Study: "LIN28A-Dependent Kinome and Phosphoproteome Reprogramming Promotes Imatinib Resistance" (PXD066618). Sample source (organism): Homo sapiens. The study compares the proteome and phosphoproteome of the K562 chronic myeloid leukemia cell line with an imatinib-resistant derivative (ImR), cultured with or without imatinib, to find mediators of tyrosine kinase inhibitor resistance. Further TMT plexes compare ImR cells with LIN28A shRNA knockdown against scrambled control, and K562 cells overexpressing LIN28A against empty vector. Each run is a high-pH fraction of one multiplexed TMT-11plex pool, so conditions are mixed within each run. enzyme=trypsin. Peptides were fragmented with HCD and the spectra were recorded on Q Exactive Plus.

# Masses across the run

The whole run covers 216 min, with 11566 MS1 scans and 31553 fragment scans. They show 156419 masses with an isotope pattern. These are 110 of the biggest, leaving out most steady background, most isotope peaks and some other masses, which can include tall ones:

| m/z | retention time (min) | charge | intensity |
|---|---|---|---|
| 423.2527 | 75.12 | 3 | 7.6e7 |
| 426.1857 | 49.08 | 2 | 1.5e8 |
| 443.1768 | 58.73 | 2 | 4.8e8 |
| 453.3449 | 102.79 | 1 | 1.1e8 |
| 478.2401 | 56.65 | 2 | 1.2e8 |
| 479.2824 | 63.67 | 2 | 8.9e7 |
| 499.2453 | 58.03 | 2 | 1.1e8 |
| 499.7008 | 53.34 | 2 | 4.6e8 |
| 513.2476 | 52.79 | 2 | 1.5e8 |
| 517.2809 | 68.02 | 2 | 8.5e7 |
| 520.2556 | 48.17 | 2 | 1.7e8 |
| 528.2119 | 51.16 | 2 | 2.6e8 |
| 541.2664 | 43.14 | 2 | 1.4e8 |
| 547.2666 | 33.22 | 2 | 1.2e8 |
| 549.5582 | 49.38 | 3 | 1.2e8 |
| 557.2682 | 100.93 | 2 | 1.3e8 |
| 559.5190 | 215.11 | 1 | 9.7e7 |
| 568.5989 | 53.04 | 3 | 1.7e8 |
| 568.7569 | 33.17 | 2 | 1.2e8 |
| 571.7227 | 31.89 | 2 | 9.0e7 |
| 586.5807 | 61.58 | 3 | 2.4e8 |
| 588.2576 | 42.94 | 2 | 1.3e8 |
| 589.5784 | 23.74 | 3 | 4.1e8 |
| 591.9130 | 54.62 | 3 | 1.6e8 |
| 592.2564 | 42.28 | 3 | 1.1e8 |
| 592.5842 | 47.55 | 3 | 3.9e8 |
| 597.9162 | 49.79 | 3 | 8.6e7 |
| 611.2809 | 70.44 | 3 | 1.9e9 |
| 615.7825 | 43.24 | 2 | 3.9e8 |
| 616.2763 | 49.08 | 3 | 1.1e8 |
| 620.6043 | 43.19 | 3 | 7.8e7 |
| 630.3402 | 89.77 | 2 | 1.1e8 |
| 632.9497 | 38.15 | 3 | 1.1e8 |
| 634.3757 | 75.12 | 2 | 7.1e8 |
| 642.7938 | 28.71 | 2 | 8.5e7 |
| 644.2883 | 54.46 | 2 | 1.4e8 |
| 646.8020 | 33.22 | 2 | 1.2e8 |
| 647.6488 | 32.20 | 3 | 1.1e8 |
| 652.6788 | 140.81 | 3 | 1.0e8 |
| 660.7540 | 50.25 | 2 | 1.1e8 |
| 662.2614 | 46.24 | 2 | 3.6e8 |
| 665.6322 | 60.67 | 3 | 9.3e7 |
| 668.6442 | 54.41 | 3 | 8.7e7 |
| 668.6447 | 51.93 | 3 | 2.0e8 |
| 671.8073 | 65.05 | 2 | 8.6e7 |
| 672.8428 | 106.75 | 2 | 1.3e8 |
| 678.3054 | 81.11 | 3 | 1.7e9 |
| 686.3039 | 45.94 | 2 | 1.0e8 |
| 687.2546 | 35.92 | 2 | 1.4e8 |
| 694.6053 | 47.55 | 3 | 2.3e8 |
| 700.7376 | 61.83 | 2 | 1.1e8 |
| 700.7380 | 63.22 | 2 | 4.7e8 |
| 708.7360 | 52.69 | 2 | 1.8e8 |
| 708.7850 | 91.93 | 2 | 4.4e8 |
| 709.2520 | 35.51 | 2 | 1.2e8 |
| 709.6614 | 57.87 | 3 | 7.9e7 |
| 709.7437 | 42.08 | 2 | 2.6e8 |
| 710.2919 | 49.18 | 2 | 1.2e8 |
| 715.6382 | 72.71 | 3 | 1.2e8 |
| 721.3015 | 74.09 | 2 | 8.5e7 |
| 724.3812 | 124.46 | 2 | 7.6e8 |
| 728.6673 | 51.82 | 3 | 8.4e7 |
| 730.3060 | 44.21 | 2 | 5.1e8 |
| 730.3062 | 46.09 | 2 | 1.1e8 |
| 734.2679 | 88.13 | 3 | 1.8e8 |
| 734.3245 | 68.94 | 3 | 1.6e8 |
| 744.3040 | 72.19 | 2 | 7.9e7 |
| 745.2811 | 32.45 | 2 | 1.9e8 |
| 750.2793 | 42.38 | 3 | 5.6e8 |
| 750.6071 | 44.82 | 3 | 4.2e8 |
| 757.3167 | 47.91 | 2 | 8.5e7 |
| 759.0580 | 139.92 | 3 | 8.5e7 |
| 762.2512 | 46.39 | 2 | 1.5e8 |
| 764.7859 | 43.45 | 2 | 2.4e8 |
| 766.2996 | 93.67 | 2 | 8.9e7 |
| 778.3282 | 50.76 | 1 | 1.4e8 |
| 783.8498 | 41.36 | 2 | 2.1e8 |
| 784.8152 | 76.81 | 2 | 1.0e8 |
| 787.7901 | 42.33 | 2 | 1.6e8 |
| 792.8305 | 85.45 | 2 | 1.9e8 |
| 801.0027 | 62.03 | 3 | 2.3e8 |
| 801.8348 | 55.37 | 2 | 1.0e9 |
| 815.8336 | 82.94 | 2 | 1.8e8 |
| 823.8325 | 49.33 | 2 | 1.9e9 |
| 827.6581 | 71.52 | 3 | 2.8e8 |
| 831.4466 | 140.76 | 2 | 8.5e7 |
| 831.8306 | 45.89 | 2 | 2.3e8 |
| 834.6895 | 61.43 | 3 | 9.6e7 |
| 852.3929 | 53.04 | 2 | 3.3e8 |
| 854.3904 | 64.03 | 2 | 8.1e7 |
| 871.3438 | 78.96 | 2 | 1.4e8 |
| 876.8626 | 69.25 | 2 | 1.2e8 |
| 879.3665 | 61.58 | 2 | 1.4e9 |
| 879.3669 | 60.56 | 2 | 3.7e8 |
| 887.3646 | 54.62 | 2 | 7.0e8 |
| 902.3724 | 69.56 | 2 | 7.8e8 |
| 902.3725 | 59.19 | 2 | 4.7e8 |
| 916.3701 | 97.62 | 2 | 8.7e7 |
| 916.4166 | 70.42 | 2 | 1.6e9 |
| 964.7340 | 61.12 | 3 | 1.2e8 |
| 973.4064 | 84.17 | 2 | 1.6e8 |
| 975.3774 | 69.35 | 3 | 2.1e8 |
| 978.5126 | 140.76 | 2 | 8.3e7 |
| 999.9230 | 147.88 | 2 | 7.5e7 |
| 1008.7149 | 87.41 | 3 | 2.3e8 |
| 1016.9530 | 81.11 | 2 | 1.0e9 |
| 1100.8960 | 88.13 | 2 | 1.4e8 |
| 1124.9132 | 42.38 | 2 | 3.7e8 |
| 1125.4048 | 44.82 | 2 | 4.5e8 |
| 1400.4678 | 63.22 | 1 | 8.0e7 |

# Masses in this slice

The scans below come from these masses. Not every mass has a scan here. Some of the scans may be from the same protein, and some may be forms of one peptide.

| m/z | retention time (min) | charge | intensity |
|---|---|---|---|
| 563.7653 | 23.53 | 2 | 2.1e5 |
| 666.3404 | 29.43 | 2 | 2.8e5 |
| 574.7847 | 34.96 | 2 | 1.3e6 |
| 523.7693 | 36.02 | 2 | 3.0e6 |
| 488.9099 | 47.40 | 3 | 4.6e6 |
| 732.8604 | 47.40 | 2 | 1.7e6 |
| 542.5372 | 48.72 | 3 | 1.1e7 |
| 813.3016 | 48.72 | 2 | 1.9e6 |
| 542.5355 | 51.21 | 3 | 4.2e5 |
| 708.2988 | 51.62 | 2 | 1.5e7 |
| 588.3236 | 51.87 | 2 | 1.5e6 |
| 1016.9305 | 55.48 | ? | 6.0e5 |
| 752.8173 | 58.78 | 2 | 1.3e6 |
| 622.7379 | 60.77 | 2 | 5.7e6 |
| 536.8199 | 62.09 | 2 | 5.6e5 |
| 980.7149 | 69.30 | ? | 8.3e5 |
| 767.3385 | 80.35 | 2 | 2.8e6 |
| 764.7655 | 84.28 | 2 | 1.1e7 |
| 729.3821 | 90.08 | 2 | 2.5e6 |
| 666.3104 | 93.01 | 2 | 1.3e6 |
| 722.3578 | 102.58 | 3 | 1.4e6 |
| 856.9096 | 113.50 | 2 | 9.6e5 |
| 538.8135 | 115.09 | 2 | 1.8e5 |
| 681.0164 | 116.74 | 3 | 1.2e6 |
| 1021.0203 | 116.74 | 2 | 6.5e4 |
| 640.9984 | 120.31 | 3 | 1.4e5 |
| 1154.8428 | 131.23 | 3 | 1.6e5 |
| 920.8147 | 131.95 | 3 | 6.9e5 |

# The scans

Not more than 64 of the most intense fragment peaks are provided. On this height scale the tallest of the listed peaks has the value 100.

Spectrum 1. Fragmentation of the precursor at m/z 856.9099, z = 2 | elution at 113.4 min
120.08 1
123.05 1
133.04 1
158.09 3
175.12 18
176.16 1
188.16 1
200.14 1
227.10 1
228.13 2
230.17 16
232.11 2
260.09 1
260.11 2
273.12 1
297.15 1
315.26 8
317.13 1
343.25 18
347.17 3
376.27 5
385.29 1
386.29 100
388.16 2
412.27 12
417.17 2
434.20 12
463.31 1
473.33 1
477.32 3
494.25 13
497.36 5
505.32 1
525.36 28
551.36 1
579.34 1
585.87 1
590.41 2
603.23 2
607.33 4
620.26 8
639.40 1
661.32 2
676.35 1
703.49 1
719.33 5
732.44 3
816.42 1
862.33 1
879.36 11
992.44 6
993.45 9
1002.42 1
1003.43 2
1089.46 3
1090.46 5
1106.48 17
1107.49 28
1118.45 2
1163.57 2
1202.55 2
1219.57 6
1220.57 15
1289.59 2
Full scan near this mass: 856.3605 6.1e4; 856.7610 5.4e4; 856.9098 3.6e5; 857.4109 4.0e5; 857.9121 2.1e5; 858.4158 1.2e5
Top hit: [TMT6plex]-LC[Trioxidation]LNIC[Carbamidomethyl]VGESGDR
Reliability: good, 90%
Source protein: Large ribosomal subunit protein uL5 (RPL11, P62913)
Labelled peaks: y1+ (175.12); b1+ (343.25); y10+ (1106.48); whole tag (230.17); b2+ (494.25); y4+ (434.20); y8+ (879.36); y6+ (620.26); a1+ (315.26); y11+ (1219.57); y9+ (992.44); y7+ (719.33); b3+ (607.33); y10-NH3+ (1089.46); y3+ (347.17); y1-NH3+ (158.09); y6-NH3+ (603.23); y4-NH3+ (417.17); NIC[Carbamidomethyl] internal (388.16); y11-NH3+ (1202.55); y2-NH3+ (273.12); a3+ (579.34); C[Carbamidomethyl]VG internal (317.13); y8-NH3+ (862.33); SGD internal (260.09); imm(C(cam)) (133.04)

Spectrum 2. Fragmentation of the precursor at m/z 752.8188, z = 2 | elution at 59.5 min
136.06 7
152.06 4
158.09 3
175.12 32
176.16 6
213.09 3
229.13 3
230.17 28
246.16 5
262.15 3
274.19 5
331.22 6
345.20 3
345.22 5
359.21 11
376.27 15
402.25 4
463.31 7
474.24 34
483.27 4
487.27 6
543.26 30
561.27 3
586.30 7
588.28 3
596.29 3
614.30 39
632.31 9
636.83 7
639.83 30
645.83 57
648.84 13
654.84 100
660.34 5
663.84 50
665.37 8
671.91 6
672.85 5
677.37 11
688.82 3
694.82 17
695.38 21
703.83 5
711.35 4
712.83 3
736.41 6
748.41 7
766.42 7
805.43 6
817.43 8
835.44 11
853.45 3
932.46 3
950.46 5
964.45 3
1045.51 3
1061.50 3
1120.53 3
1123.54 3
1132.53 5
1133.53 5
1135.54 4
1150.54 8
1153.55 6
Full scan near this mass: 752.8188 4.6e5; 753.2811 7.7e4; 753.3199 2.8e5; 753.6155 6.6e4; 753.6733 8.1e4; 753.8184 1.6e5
Top hit: [TMT6plex]-EDS[Phospho]APPSS[Phospho]VAR
Reliability: tentative, 55%
Next best: [TMT6plex]-EDS[Phospho]APPS[Phospho]SVAR [tentative, 45%]
Too few site-determining ions to place the modification firmly.
Source protein: GTP-binding protein 4 (GTPBP4, Q9BZE4)
Labelled peaks under the best match: b4-H3PO4+ (614.30); b2+ (474.24); y1+ (175.12); b3-H3PO4+ (543.26); whole tag (230.17); y7-H3PO4+ (695.38); b1+ (359.21); y8-H3PO4+ (766.42); a1+ (331.22); y2+ (246.16); p-H3PO4++ (703.83); y3+ (345.22); b5-H3PO4+ (711.35); y2-NH3+ (229.13); y1-NH3+ (158.09)

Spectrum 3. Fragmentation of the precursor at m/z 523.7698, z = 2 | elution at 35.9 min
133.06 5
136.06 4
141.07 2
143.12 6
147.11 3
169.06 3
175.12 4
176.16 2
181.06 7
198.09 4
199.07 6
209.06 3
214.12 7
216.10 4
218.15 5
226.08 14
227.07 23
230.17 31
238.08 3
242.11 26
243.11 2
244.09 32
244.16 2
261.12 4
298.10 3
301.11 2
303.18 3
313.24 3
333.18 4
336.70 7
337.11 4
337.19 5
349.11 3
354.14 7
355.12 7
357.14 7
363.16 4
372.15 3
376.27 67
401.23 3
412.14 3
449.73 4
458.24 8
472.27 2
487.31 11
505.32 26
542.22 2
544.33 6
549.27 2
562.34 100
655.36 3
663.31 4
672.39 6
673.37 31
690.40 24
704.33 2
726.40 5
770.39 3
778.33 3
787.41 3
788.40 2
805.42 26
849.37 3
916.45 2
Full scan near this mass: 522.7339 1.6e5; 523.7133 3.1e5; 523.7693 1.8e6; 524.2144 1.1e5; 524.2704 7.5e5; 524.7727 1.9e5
Top hit: [Acetyl]-AQDQGEK[TMT6plex]
Reliability: firm, 99%
Source protein: Large ribosomal subunit protein uL5 (RPL11, P62913)
Labelled peaks: y3+ (562.34); y1+ (376.27); QD internal (244.09); y4-NH3+ (673.37); whole tag (230.17); b2+ (242.11); y2+ (505.32); y5+ (805.42); y4+ (690.40); y2-H2O+ (487.31); y6-H2O++ (458.24); b3+ (357.14); y4-H2O++ (336.70); a2+ (214.12); y4-H2O+ (672.39); y3-H2O+ (544.33); y4-NH3++ (337.19); QD-CO internal (216.10); y5-H2O+ (787.41); QDQ internal (372.15); DQG internal (301.11); y6-NH3+ (916.45); b5+ (542.22); y5-NH3+ (788.40)

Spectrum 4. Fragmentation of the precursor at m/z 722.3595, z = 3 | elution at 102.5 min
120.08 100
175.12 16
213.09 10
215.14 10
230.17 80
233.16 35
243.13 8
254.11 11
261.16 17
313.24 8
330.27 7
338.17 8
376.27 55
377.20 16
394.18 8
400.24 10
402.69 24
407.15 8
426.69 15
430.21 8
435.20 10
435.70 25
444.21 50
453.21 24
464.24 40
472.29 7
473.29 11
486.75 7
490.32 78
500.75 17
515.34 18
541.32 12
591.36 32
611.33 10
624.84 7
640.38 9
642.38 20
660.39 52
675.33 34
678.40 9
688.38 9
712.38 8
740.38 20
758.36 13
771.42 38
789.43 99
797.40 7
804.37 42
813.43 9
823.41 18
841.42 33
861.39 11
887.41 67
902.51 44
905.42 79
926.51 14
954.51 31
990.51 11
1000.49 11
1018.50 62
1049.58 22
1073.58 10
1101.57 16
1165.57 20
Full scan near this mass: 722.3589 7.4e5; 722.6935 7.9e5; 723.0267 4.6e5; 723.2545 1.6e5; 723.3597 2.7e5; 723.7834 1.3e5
Top hit: [TMT6plex]-M[Oxidation]SPNETLFLES[Phospho]TNK[TMT6plex]
Reliability: good, 95%
Source protein: Ras-related GTP-binding protein C (RRAGC, Q9HB90) (or a close relative)
Labelled peaks: imm(F) (120.08); y5-H3PO4+ (789.43); whole tag (230.17); b6+ (905.42); y2+ (490.32); y5+ (887.41); b7+ (1018.50); y1+ (376.27); y4-H3PO4+ (660.39); y5++ (444.21); y6-H3PO4+ (902.51); b5+ (804.37); b2+ (464.24); LF-CO internal (233.16); b4+ (675.33); b6-CH4SO+ (841.42); y3+ (591.36); b7-CH4SO+ (954.51); y5-NH3++ (435.70); y7-H3PO4+ (1049.58); b5-CH4SO+ (740.38); b8+ (1165.57); LF internal (261.16); y6++ (500.75); b8-CH4SO+ (1101.57); b1+ (377.20); y4+ (758.36); a7+ (990.51); y2-NH3+ (473.29); y6+ (1000.49); TL internal (215.14); b2-CH4SO+ (400.24); y5-H2O++ (435.20); b4-CH4SO+ (611.33); LE internal (243.13)

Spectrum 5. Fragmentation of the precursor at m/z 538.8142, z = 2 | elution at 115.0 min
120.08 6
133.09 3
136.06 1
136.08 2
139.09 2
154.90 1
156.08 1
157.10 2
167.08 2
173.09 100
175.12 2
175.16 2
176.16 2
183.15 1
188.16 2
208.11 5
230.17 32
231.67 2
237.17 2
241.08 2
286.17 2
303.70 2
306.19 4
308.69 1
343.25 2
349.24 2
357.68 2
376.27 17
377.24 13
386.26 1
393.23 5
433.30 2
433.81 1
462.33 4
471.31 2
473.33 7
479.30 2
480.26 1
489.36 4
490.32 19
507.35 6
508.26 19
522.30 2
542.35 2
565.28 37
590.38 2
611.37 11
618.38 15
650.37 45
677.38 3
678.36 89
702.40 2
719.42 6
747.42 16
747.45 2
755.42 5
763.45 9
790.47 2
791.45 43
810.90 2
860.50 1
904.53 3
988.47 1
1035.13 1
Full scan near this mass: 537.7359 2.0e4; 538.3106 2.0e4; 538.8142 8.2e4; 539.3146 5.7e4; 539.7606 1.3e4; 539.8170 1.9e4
Top hit: [TMT6plex]-YDGIILPG
Reliability: firm, 98%
Source protein: Large ribosomal subunit protein uL5 (RPL11, P62913)
Labelled peaks: y2+ (173.09); b4+ (678.36); a4+ (650.37); b5+ (791.45); b3+ (565.28); whole tag (230.17); b2+ (508.26); a5+ (763.45); b1+ (393.23); b6+ (904.53); imm(Y) (136.08); y3+ (286.17); a2+ (480.26)

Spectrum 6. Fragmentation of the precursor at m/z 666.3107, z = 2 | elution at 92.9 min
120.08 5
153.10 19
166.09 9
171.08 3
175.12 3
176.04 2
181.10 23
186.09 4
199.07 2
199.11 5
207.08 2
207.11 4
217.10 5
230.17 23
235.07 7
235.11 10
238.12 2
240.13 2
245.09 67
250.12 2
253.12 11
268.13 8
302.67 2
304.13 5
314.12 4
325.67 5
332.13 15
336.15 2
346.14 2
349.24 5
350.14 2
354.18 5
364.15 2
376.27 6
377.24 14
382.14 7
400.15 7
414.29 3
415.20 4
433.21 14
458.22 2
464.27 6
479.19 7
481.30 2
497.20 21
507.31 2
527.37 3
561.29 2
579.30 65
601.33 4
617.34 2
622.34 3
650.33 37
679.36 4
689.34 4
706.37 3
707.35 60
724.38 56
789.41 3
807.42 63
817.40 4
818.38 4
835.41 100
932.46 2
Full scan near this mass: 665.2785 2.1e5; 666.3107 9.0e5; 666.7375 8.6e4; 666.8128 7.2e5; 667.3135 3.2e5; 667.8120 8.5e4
Top hit: [TMT6plex]-FSDAGQPM[Oxidation]SF
Reliability: firm, 99%
Source protein: Nucleosome assembly protein 1-like 1 (NAP1L1, P55209)
Labelled peaks: b6+ (835.41); PM[Oxidation] internal (245.09); b3+ (579.30); a6+ (807.42); b5+ (707.35); b4+ (650.33); whole tag (230.17); y4+ (497.20); PM[Oxidation]S internal (332.13); y4-CH4SO+ (433.21); b1+ (377.24); y2+ (253.12); y2-H2O+ (235.11); y1+ (166.09); y3+ (400.15); y4-H2O+ (479.19); M[Oxidation]S internal (235.07); y3-H2O+ (382.14); b2+ (464.27); imm(F) (120.08); PM[Oxidation]-CO internal (217.10); a1+ (349.24); b6-H2O+ (817.40); GQ internal (186.09); b6-NH3+ (818.38); a5+ (679.36); b5-H2O+ (689.34); PM[Oxidation]S-H2O internal (314.12); a4+ (622.34); M[Oxidation]S-CO internal (207.08); b7+ (932.46); y3-CH4SO+ (336.15); b3-H2O+ (561.29)

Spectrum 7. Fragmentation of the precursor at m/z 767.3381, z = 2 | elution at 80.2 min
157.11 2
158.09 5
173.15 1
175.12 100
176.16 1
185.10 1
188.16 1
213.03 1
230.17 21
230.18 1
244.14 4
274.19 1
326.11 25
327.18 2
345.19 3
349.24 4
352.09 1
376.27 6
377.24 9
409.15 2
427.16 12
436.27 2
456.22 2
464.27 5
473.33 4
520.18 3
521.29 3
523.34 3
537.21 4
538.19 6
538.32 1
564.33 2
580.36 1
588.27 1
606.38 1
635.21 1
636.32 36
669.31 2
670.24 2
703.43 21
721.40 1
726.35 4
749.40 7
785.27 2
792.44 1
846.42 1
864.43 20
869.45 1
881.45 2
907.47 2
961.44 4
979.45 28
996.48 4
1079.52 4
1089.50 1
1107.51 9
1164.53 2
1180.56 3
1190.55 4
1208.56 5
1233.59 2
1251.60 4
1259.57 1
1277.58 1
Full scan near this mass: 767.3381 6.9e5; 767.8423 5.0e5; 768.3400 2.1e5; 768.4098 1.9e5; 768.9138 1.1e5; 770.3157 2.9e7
Top hit: [TMT6plex]-FSGDLDDQTC[Trioxidation]R
Reliability: good, 90%
Source protein: Lupus La protein (SSB, P05455)
Labelled peaks: y1+ (175.12); b4+ (636.32); b7+ (979.45); y2+ (326.11); whole tag (230.17); b6+ (864.43); y3+ (427.16); b8+ (1107.51); b1+ (377.24); b5+ (749.40); y4-NH3+ (538.19); b2+ (464.27); b9+ (1208.56); y1-NH3+ (158.09); a1+ (349.24); b9-H2O+ (1190.55); y4-H2O+ (537.21); a8+ (1079.52); b7-H2O+ (961.44); b3+ (521.29); a9+ (1180.56); a2+ (436.27); y5+ (670.24); y1-H2O+ (157.11); y6+ (785.27); y3-H2O+ (409.15); a5+ (721.40); b8-H2O+ (1089.50); b6-H2O+ (846.42)

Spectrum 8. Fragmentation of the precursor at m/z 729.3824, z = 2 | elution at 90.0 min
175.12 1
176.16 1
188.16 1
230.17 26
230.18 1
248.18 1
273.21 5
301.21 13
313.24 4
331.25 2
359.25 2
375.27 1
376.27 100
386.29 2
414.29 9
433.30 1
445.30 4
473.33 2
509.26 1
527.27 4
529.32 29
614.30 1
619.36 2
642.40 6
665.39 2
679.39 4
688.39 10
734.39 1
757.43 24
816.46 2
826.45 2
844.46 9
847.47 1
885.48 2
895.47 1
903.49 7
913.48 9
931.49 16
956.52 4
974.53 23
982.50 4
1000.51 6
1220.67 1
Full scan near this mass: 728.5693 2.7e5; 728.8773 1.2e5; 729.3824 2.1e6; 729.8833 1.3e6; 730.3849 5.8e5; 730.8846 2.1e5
Top hit: [TMT6plex]-ALDLDSSC[Trioxidation]K[TMT6plex]
Reliability: good, 90%
Source protein: Stress-induced-phosphoprotein 1 (STIP1, P31948)
Labelled peaks: y1+ (376.27); b3+ (529.32); whole tag (230.17); b5+ (757.43); b7+ (931.49); b1+ (301.21); b6+ (844.46); b7-H2O+ (913.48); b2+ (414.29); a7+ (903.49); b4+ (642.40); a1+ (273.21); y2+ (527.27); a2+ (386.29); b6-H2O+ (826.45); a6+ (816.46); y1-NH3+ (359.25); y2-H2O+ (509.26); y3+ (614.30)

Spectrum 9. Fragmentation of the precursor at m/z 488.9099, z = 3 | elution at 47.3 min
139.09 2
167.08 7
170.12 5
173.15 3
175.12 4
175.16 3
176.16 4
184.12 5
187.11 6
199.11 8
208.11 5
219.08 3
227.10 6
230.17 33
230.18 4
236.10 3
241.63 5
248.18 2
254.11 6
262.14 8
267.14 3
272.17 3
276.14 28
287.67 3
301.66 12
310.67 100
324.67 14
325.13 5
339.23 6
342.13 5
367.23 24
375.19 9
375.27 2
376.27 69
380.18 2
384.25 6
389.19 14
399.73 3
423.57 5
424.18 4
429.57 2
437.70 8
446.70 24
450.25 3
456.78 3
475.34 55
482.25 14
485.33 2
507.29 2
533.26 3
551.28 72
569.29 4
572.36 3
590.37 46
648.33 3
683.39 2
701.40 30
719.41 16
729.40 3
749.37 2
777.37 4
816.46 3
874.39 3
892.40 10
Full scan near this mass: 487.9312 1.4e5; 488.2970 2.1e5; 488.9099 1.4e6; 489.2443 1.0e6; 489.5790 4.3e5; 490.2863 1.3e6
Top hit: [TMT6plex]-HDS[Phospho]PEDVK[TMT6plex]
Reliability: firm, 99%
Source protein: Stress-induced-phosphoprotein 1 (STIP1, P31948)
Labelled peaks: b3-H3PO4+ (551.28); y1+ (376.27); y2+ (475.34); y3+ (590.37); whole tag (230.17); y4-H2O+ (701.40); b3-H3PO4++ (276.14); b1+ (367.23); b6-H3PO4++ (446.70); y4+ (719.41); b2+ (482.25); b5-H3PO4++ (389.19); b4-H3PO4++ (324.67); b6-H3PO4+ (892.40); PE-CO internal (199.11); a1+ (339.23); PE internal (227.10); b1++ (184.12); b2++ (241.63); PED internal (342.13); b3++ (325.13); b5-H3PO4+ (777.37); y5+ (816.46); y5-H2O++ (399.73); y3-H2O+ (572.36); b4-H3PO4+ (648.33)

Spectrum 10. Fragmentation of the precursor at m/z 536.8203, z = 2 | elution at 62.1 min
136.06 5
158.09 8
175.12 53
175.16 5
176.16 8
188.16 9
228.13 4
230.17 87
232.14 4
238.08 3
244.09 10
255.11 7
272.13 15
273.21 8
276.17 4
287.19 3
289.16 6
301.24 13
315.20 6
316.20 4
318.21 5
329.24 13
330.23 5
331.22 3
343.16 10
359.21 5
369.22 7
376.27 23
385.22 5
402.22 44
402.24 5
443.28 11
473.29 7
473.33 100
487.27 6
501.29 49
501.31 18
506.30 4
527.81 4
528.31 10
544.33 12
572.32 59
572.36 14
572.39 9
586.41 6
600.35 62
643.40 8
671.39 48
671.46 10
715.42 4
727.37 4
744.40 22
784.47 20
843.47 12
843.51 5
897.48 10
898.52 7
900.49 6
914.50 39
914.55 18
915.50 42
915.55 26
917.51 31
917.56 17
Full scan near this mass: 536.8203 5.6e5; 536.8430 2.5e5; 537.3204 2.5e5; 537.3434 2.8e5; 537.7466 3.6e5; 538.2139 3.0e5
Top hit: [TMT6plex]-VNEVLNR
Reliability: firm, 99%
Source protein: GTP-binding protein 4 (GTPBP4, Q9BZE4)
Labelled peaks: whole tag (230.17); b3+ (572.32); y1+ (175.12); b4+ (671.39); y6+ (744.40); b5+ (784.47); y4+ (501.31); y2-NH3+ (272.13); a1+ (301.24); b1+ (329.24); a3+ (544.33); b2+ (443.28); NEV internal (343.16); p-NH3++ (528.31); a4+ (643.40); y1-NH3+ (158.09); b6+ (898.52); y2+ (289.16); y3+ (402.24); y3-NH3+ (385.22); p-H2O++ (527.81); y6-NH3+ (727.37)

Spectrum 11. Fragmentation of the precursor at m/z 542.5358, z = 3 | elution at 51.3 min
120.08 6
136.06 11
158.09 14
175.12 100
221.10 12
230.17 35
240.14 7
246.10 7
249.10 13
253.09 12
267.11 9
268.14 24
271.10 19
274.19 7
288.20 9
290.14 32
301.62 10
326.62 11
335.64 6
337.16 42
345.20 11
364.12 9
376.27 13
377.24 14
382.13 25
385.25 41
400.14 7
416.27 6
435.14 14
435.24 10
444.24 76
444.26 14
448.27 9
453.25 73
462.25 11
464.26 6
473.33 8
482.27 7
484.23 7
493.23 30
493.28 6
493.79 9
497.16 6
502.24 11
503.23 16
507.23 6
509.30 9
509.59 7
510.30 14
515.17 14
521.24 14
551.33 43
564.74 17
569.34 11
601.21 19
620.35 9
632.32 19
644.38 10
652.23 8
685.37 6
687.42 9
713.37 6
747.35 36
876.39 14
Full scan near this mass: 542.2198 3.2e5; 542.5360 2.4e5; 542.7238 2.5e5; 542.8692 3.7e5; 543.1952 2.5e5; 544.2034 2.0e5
Top hit: [TMT6plex]-FAS[Phospho]DDEHDEHD
Reliability: firm, 99%
Source protein: Lupus La protein (SSB, P05455)
Labelled peaks: b5-H3PO4+ (747.35); whole tag (230.17); y3-H2O+ (382.13); b4-H3PO4+ (632.32); y2+ (271.10); b8-H3PO4++ (564.74); b1+ (377.24); b6-H3PO4+ (876.39); y4+ (515.17); y2-H2O+ (253.09); y5++ (326.62); b2+ (448.27); y5+ (652.23); y3+ (400.14); b7-H3PO4++ (507.23); y4-H2O+ (497.16); imm(F) (120.08)

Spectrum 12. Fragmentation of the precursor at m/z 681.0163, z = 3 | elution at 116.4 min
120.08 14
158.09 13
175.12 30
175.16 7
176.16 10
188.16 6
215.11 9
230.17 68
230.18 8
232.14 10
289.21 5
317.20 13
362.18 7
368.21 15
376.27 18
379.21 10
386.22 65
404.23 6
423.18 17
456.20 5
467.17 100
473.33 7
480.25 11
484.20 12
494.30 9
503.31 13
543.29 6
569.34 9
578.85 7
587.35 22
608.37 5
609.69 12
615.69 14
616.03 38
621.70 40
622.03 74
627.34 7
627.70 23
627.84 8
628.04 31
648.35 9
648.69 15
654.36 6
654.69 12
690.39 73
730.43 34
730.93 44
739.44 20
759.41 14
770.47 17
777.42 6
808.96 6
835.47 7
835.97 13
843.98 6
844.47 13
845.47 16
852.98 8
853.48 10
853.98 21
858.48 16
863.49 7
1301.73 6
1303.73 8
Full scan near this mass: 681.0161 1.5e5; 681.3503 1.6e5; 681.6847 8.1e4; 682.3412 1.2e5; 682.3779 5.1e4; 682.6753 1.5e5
Top hit: [TMT6plex]-SS[Phospho]PFK[TMT6plex]VS[Phospho]PLTFGR
Reliability: firm, 99%
Source protein: Caveolae-associated protein 2 (CAVIN2, O95810)
Labelled peaks: y6+ (690.39); whole tag (230.17); b2-H3PO4+ (386.22); y11-H3PO4++ isotope (730.93); y11-H3PO4++ (730.43); y1+ (175.12); y8-H3PO4+ (858.48); p-H3PO4+++ isotope (648.69); y7-H3PO4+ (759.41); imm(F) (120.08); y1-NH3+ (158.09); b1+ (317.20); b2+ (484.20); y4+ (480.25); y3+ (379.21); y2+ (232.14); b5-H3PO4++ (494.30); p-H3PO4+++ (648.35); y2-NH3+ (215.11); b7-H3PO4++ isotope (627.84); y3-NH3+ (362.18); b7-H3PO4++ (627.34); b5++ (543.29); y9-H3PO4++ (608.37); a1+ (289.21); a2+ (456.20)

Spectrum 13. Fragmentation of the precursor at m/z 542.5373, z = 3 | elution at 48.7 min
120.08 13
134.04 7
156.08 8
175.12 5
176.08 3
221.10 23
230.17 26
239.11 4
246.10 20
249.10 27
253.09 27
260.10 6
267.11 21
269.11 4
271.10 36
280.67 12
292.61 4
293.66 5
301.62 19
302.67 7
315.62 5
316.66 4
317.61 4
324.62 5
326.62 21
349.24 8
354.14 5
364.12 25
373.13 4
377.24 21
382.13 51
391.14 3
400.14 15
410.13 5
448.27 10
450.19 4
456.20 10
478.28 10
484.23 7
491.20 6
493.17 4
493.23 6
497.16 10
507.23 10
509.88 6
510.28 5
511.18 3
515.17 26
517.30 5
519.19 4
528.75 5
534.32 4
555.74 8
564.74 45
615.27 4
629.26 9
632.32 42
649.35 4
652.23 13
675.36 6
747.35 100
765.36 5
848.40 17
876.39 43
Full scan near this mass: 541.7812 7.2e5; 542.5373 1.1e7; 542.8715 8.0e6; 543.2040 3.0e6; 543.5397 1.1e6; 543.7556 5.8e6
The same precursor as scan 11, but 3 min earlier. The peaks in common include that scan's b1+, b2+, y2+, y3+, y4+, y5+ and y5++.
Top hit: [TMT6plex]-FAS[Phospho]DDEHDEHD
Reliability: firm, 99%
Source protein: Lupus La protein (SSB, P05455)
Labelled peaks: b5-H3PO4+ (747.35); y3-H2O+ (382.13); b8-H3PO4++ (564.74); b6-H3PO4+ (876.39); b4-H3PO4+ (632.32); y2+ (271.10); y2-H2O+ (253.09); EH-H2O internal (249.10); whole tag (230.17); y4+ (515.17); EH internal (267.11); y5++ (326.62); b1+ (377.24); y3+ (400.14); y5+ (652.23); imm(F) (120.08); b7-H3PO4++ (507.23); b2+ (448.27); y4-H2O+ (497.16); b9-H3PO4++ (629.26); a1+ (349.24); y1+ (134.04); p-H3PO4+++ (509.88); b3-H3PO4+ (517.30); HDEH internal (519.19); b3+ (615.27); y5-H2O++ (317.61); EH-CO internal (239.11); EHDE internal (511.18); y6++ (391.14)

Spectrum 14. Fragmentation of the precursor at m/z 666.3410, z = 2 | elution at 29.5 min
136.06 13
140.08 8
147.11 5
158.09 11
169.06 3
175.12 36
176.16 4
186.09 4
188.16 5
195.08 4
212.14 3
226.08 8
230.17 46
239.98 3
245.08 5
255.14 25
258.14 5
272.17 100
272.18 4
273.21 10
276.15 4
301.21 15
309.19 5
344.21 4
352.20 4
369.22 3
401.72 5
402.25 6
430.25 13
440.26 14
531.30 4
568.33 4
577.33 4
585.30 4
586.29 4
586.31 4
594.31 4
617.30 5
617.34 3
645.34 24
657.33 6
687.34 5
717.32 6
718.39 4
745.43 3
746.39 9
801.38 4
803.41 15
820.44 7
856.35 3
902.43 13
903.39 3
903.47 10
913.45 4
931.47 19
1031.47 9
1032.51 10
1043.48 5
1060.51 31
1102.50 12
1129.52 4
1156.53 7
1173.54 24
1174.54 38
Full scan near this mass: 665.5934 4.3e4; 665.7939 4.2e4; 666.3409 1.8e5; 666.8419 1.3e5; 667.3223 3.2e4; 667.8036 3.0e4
Top hit: [TMT6plex]-AETNTGQEPR
Reliability: firm, 99%
Source protein: Serine--tRNA ligase, mitochondrial (SARS2, Q9NP81)
Labelled peaks: y2+ (272.17); whole tag (230.17); y1+ (175.12); b8+ (1060.51); y2-NH3+ (255.14); b4+ (645.34); b7+ (931.47); b6+ (803.41); b1+ (301.21); b2+ (430.25); y8+ (902.43); y1-NH3+ (158.09); a7+ (903.47); a8+ (1032.51); a1+ (273.21); y9+ (1031.47); b5+ (746.39); a2+ (402.25); p-H2O++ (657.33); b8-NH3+ (1043.48); y6+ (687.34); b3+ (531.30); b7-H2O+ (913.45); y5+ (586.29); GQ internal (186.09); y7+ (801.38); a5+ (718.39)

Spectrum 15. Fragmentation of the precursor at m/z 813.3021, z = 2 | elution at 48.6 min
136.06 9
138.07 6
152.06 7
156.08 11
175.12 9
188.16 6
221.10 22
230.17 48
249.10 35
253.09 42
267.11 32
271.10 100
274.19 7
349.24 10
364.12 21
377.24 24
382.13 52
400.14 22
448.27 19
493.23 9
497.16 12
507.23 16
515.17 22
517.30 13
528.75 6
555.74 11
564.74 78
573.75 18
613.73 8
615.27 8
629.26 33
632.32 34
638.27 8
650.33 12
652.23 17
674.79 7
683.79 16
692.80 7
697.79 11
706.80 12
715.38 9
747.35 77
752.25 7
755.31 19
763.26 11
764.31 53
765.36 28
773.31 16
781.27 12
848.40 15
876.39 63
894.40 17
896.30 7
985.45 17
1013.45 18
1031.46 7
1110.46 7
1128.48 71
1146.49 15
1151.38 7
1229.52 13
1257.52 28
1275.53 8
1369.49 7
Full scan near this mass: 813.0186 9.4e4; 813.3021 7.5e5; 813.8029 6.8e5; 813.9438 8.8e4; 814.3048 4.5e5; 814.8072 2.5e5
Same neutral mass as scan 13, in a different charge state and at about the same time. Shared peaks include scan 13's b1+, b2+, y2+, y3+, y4+ and y5+.
Top hit: [TMT6plex]-FAS[Phospho]DDEHDEHD
Reliability: firm, 99%
Source protein: Lupus La protein (SSB, P05455)
Labelled peaks: y2+ (271.10); b8-H3PO4++ (564.74); b5-H3PO4+ (747.35); b8-H3PO4+ (1128.48); b6-H3PO4+ (876.39); p-H3PO4++ (764.31); y3-H2O+ (382.13); whole tag (230.17); y2-H2O+ (253.09); EH-H2O internal (249.10); b4-H3PO4+ (632.32); b9-H3PO4++ (629.26); EH internal (267.11); b9-H3PO4+ (1257.52); b1+ (377.24); y4+ (515.17); y3+ (400.14); b2+ (448.27); b7-H3PO4+ (1013.45); y5+ (652.23); b7-H3PO4++ (507.23); b3-H3PO4+ (517.30); y6+ (781.27); y4-H2O+ (497.16); b10-H3PO4++ (697.79); y6-H2O+ (763.26); a1+ (349.24); b8++ (613.73); y10-H3PO4+ (1151.38); y7+ (896.30)

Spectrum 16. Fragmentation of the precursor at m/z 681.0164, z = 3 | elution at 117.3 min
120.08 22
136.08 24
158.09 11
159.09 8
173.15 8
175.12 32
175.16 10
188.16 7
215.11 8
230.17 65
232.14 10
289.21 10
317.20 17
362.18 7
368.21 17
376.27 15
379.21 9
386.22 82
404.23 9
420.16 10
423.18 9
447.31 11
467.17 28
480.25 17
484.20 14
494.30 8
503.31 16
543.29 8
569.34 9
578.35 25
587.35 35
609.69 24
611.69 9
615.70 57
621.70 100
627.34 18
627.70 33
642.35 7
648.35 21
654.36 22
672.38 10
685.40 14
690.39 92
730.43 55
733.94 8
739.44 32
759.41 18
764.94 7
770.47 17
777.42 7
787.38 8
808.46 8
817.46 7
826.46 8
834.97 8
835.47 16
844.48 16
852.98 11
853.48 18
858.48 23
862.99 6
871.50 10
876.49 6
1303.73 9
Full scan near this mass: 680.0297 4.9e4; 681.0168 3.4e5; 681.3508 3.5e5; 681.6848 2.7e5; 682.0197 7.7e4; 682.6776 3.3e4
Same precursor as scan 12. Recurring here: scan 12's b1+, b2+, b5++, y1+, y2+, y3+, y4+ and y6+.
Top hit: [TMT6plex]-SS[Phospho]PFK[TMT6plex]VS[Phospho]PLTFGR
Reliability: firm, 99%
Source protein: Caveolae-associated protein 2 (CAVIN2, O95810)
Labelled peaks: y6+ (690.39); b2-H3PO4+ (386.22); whole tag (230.17); y11-H3PO4++ (730.43); y1+ (175.12); y8-H3PO4+ (858.48); imm(F) (120.08); p-H3PO4+++ (648.35); y7-H3PO4+ (759.41); b7-H3PO4++ (627.34); b1+ (317.20); y4+ (480.25); b2+ (484.20); y1-NH3+ (158.09); y6-H2O+ (672.38); y2+ (232.14); a1+ (289.21); y3+ (379.21); b5++ (543.29); b5-H3PO4++ (494.30); y2-NH3+ (215.11); y3-NH3+ (362.18)

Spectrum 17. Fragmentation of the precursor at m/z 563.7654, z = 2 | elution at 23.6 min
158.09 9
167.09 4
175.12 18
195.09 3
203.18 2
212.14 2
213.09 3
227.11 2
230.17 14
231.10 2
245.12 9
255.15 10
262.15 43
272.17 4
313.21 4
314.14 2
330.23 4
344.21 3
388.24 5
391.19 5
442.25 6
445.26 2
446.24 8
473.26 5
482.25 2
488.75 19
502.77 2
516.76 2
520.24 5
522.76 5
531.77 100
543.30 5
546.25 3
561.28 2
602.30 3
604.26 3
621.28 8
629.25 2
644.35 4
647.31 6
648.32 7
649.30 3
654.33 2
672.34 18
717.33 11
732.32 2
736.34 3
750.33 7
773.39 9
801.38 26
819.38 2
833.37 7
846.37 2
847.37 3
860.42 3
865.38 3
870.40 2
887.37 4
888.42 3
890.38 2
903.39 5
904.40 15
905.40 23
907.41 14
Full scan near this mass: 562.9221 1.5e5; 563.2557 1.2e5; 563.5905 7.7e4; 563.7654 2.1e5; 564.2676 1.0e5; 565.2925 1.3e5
Top hit: [TMT6plex]-M[Oxidation]ETEESR
Reliability: firm, 99%
Source protein: GTP-binding protein 4 (GTPBP4, Q9BZE4)
Labelled peaks: p-CH4SO++ (531.77); y2+ (262.15); b5-CH4SO+ (801.38); y1+ (175.12); b4-CH4SO+ (672.34); whole tag (230.17); y1-NH3+ (158.09); y2-NH3+ (245.12); y5+ (621.28); y6+ (750.33); b2-CH4SO+ (442.25); y4+ (520.24); y3+ (391.19); b3-CH4SO+ (543.30); b6-CH4SO+ (888.42); b4+ (736.34); b5-H2O+ (847.37); y5-NH3+ (604.26); b5+ (865.38); y6-H2O+ (732.32)
Apparently also in the isolation window: [TMT6plex]-NEEDEGHSNSSPR, 3+, precursor 562.92. Ions: y2+ (272.17); y4+ (446.24); b2+ (473.26); b3+ (602.30); y6+ (647.31); b4+ (717.33); b5+ (846.37); b6+ (903.39)

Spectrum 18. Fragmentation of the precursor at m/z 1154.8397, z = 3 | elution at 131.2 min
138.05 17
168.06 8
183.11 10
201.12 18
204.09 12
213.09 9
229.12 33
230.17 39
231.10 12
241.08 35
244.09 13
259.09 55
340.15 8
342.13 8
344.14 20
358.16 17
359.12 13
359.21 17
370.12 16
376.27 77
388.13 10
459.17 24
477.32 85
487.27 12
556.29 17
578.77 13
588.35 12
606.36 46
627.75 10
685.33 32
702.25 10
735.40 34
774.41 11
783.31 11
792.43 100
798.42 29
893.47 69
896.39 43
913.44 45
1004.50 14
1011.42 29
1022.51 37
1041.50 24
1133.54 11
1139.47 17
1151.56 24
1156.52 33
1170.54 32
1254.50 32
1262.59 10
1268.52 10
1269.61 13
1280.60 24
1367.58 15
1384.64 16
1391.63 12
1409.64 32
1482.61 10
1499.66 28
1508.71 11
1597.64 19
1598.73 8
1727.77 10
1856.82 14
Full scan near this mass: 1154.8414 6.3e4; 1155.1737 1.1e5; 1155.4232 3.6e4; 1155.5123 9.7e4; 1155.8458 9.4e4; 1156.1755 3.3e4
Top hit: [TMT6plex]-EQS[Phospho]ELDQDLDDVEEVEEEETGEETK[TMT6plex]
Reliability: firm, 99%
Source protein: Nucleosome assembly protein 1-like 1 (NAP1L1, P55209)
Labelled peaks: y5+ (792.43); y2+ (477.32); y1+ (376.27); y6+ (893.47); EE internal (259.09); y3+ (606.36); b6-H3PO4+ (913.44); b5+ (896.39); whole tag (230.17); y7+ (1022.51); EE-H2O internal (241.08); y4+ (735.40); LD internal (229.12); b8-H3PO4+ (1156.52); b4-H3PO4+ (685.33); y10+ (1409.64); b8+ (1254.50); b5-H3PO4+ (798.42); b6+ (1011.42); b11-H3PO4+ (1499.66); y8+ (1151.56); b7-H3PO4+ (1041.50); DLDD internal (459.17); y9+ (1280.60); DLD internal (344.14); b11+ (1597.64); LD-CO internal (201.12); b1+ (359.21); ELD internal (358.16); b7+ (1139.47); b3-H3PO4+ (556.29); EEE-H2O internal (370.12); b10-H3PO4+ (1384.64); b9+ (1367.58); b14-H3PO4+ (1856.82); y7-H2O+ (1004.50); b9-H3PO4+ (1269.61); DQD internal (359.12); DQ internal (244.09); b2+ (487.27); y10-H2O+ (1391.63); ET internal (231.10); y3-H2O+ (588.35); y8-H2O+ (1133.54); b4+ (783.31); y11+ (1508.71); y5-H2O+ (774.41); y9-H2O+ (1262.59); b13-H3PO4+ (1727.77); EEE internal (388.13); b10+ (1482.61); ET-H2O internal (213.09); ELD-H2O internal (340.15); b12-H3PO4+ (1598.73)

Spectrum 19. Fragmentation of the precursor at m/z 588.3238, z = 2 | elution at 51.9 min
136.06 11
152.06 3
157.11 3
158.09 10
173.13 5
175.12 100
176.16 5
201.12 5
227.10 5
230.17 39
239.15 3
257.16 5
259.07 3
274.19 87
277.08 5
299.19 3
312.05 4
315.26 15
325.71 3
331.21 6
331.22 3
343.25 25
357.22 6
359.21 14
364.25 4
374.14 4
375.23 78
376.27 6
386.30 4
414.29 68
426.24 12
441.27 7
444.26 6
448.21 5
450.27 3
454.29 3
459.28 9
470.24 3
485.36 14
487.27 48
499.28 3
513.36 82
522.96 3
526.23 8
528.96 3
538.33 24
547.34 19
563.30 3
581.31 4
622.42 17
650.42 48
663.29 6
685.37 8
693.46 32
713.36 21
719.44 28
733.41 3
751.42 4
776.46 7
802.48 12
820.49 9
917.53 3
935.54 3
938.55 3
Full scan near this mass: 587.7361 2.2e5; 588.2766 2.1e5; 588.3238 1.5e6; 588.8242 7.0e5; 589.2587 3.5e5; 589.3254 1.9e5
Top hit: [TMT6plex]-IAVHC[Trioxidation]TVR
Reliability: good, 90%
Source protein: Large ribosomal subunit protein uL5 (RPL11, P62913)
Labelled peaks: y1+ (175.12); y2+ (274.19); b3+ (513.36); y3+ (375.23); b2+ (414.29); b4+ (650.42); whole tag (230.17); b1+ (343.25); a4+ (622.42); a1+ (315.26); a3+ (485.36); y1-NH3+ (158.09); y4+ (526.23); y3-H2O+ (357.22); y5+ (663.29); TV-CO internal (173.13); TV internal (201.12); y2-NH3+ (257.16); a2+ (386.30); y1-H2O+ (157.11); b4++ (325.71)

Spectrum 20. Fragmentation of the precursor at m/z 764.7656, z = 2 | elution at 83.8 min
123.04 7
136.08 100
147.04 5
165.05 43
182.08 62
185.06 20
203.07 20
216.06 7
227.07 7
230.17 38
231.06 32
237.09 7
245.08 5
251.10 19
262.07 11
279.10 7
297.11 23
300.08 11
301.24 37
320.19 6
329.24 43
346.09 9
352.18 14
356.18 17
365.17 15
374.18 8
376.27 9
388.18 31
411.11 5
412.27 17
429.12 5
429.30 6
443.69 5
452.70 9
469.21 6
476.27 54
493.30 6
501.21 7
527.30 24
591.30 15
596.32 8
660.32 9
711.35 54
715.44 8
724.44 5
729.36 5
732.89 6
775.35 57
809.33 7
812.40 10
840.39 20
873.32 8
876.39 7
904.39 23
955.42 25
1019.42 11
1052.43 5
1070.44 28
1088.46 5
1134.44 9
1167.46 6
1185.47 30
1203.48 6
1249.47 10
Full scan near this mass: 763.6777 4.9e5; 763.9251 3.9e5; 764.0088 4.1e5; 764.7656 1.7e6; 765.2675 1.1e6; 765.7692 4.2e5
Top hit: [TMT6plex]-VM[Oxidation]DS[Phospho]DEDDDY
Reliability: good, 95%
Source protein: Programmed cell death protein 5 (PDCD5, O14737)
Labelled peaks: imm(Y) (136.08); y1+ (182.08); b5-H3PO4+ (775.35); b2+ (476.27); b1+ (329.24); whole tag (230.17); a1+ (301.24); DD internal (231.06); b3-CH4SO+ (527.30); b6-H3PO4+ (904.39); y2+ (297.11); DD-CO internal (203.07); b2-CH4SO+ (412.27); b3+ (591.30); b7-H3PO4+ (1019.42); b9-H3PO4+ (1249.47); b4-H3PO4+ (660.32); b8-H3PO4+ (1134.44); DDD internal (346.09); b5+ (873.32); y2-H2O+ (279.10); b5-CH4SO+ (809.33); DE-H2O internal (227.07); DE internal (245.08)

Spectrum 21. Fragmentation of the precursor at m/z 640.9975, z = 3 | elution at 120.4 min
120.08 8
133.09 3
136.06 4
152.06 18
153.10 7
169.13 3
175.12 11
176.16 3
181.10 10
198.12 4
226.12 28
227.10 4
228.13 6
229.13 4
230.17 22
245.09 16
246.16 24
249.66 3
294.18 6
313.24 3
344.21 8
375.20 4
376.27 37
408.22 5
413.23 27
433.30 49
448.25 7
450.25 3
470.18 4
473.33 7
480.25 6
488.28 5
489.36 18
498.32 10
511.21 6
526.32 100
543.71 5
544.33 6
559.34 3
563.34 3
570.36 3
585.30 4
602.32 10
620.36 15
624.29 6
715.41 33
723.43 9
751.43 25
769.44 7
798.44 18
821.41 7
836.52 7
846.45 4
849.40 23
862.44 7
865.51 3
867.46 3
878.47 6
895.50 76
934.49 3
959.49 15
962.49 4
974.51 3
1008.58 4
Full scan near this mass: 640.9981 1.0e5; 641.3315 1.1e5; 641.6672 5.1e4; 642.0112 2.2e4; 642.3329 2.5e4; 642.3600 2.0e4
Top hit: [TMT6plex]-NS[Phospho]LPQIPM[Oxidation]LNLEAR
Reliability: firm, 99%
Source protein: Protein-tyrosine kinase 2-beta (PTK2B, Q14289)
Labelled peaks: b3-H3PO4+ (526.32); y8-CH4SO+ (895.50); y6+ (715.41); PQ internal (226.12); b2-H3PO4+ (413.23); b5-H3PO4+ (751.43); y2+ (246.16); b5+ (849.40); whole tag (230.17); y7-CH4SO+ (798.44); PM[Oxidation] internal (245.09); y8+ (959.49); y1+ (175.12); y5+ (602.32); b1+ (344.21); a5+ (821.41); y8-CH4SO++ (448.25); y7+ (862.44); LN internal (228.13); y8++ (480.25); b2+ (511.21); b3+ (624.29); y4+ (488.28); y5-NH3+ (585.30); y2-NH3+ (229.13); y3+ (375.20); y9-CH4SO+ (1008.58); b6+ (962.49); PQ-CO internal (198.12); a6+ (934.49)

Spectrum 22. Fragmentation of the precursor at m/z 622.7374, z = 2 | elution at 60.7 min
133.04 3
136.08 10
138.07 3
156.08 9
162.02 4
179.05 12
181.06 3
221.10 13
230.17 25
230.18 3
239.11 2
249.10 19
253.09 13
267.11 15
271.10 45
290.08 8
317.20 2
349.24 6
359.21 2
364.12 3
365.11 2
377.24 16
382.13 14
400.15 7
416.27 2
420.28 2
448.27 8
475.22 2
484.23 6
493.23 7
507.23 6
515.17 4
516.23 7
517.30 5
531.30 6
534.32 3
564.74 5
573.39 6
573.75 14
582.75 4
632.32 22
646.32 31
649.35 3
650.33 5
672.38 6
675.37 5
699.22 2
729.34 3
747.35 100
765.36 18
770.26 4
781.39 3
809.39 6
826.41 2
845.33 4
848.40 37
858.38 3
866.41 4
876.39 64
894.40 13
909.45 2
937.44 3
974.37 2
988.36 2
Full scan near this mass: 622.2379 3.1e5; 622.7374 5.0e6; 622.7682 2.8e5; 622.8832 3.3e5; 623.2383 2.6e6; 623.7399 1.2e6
Against scan 11, this peptide measures about 381.13 Da lighter. The peaks in common include that scan's b1+, b2+, y2+, y3+ and y4+.
Top hit: [TMT6plex]-FAS[Phospho]DDEHD
Reliability: firm, 99%
Source protein: Lupus La protein (SSB, P05455)
Labelled peaks: b5-H3PO4+ (747.35); b6-H3PO4+ (876.39); y2+ (271.10); whole tag (230.17); b4-H3PO4+ (632.32); EH-H2O internal (249.10); b1+ (377.24); EH internal (267.11); p-H3PO4++ (573.75); y3-H2O+ (382.13); y2-H2O+ (253.09); b2+ (448.27); y3+ (400.15); b7-H3PO4++ (507.23); a1+ (349.24); b3-H3PO4+ (517.30); y7-H3PO4+ (770.26); b5+ (845.33); y4+ (515.17); b6+ (974.37); a2+ (420.28); EH-CO internal (239.11); y6-H3PO4+ (699.22)

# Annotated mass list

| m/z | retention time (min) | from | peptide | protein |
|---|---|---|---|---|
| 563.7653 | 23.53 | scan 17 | [TMT6plex]-M[Oxidation]ETEESR | GTPBP4 |
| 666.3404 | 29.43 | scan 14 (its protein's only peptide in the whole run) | [TMT6plex]-AETNTGQEPR | SARS2 (rests on one peptide) |
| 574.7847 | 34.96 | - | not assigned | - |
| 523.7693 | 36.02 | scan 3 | [Acetyl]-AQDQGEK[TMT6plex] | RPL11 |
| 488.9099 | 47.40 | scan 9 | [TMT6plex]-HDS[Phospho]PEDVK[TMT6plex] | STIP1 |
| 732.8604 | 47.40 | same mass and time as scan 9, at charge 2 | [TMT6plex]-HDS[Phospho]PEDVK[TMT6plex] | STIP1 |
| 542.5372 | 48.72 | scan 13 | [TMT6plex]-FAS[Phospho]DDEHDEHD | SSB |
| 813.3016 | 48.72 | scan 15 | [TMT6plex]-FAS[Phospho]DDEHDEHD | SSB |
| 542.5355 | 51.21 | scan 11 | [TMT6plex]-FAS[Phospho]DDEHDEHD | SSB |
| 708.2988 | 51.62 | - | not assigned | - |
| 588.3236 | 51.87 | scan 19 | [TMT6plex]-IAVHC[Trioxidation]TVR | RPL11 |
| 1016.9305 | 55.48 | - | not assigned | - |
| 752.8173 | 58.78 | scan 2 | [TMT6plex]-EDS[Phospho]APPSS[Phospho]VAR (site uncertain) | GTPBP4 |
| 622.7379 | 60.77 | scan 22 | [TMT6plex]-FAS[Phospho]DDEHD | SSB |
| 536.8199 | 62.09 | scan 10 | [TMT6plex]-VNEVLNR | GTPBP4 |
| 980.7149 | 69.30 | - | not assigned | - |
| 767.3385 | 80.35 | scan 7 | [TMT6plex]-FSGDLDDQTC[Trioxidation]R | SSB |
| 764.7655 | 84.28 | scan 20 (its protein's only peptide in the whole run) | [TMT6plex]-VM[Oxidation]DS[Phospho]DEDDDY | PDCD5 (rests on one peptide) |
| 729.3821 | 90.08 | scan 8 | [TMT6plex]-ALDLDSSC[Trioxidation]K[TMT6plex] | STIP1 |
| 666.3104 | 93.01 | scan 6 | [TMT6plex]-FSDAGQPM[Oxidation]SF | NAP1L1 |
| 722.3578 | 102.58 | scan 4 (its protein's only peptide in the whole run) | [TMT6plex]-M[Oxidation]SPNETLFLES[Phospho]TNK[TMT6plex] | RRAGC (or a close relative) (rests on one peptide) |
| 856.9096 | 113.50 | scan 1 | [TMT6plex]-LC[Trioxidation]LNIC[Carbamidomethyl]VGESGDR | RPL11 |
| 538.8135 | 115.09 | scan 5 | [TMT6plex]-YDGIILPG | RPL11 |
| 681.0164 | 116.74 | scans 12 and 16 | [TMT6plex]-SS[Phospho]PFK[TMT6plex]VS[Phospho]PLTFGR | CAVIN2 |
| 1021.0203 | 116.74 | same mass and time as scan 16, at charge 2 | [TMT6plex]-SS[Phospho]PFK[TMT6plex]VS[Phospho]PLTFGR | CAVIN2 |
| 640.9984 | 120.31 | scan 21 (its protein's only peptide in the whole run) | [TMT6plex]-NS[Phospho]LPQIPM[Oxidation]LNLEAR | PTK2B (rests on one peptide) |
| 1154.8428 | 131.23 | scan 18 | [TMT6plex]-EQS[Phospho]ELDQDLDDVEEVEEEETGEETK[TMT6plex] | NAP1L1 |
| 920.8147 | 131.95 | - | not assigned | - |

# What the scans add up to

- Scans 1, 3, 5 and 19: 4 peptides of Large ribosomal subunit protein uL5 (RPL11, P62913). These scans cover residues 2-8, 20-32, 68-75 and 170-177 of its 178 residues.
- Scans 2, 10 and 17: 3 peptides of GTP-binding protein 4 (GTPBP4, Q9BZE4). These scans cover residues 353-359, 388-394 and 556-566 of its 634 residues.
- Scans 6 and 18: 2 peptides of Nucleosome assembly protein 1-like 1 (NAP1L1, P55209). These scans cover residues 8-32 and 203-212 of its 391 residues.
- Scans 7, 11, 13, 15 and 22: 3 peptides of Lupus La protein (SSB, P05455). These scans cover residues 236-246 and 364-374 of its 408 residues.
- Scans 8 and 9: 2 peptides of Stress-induced-phosphoprotein 1 (STIP1, P31948). These scans cover residues 454-462 and 479-486 of its 543 residues.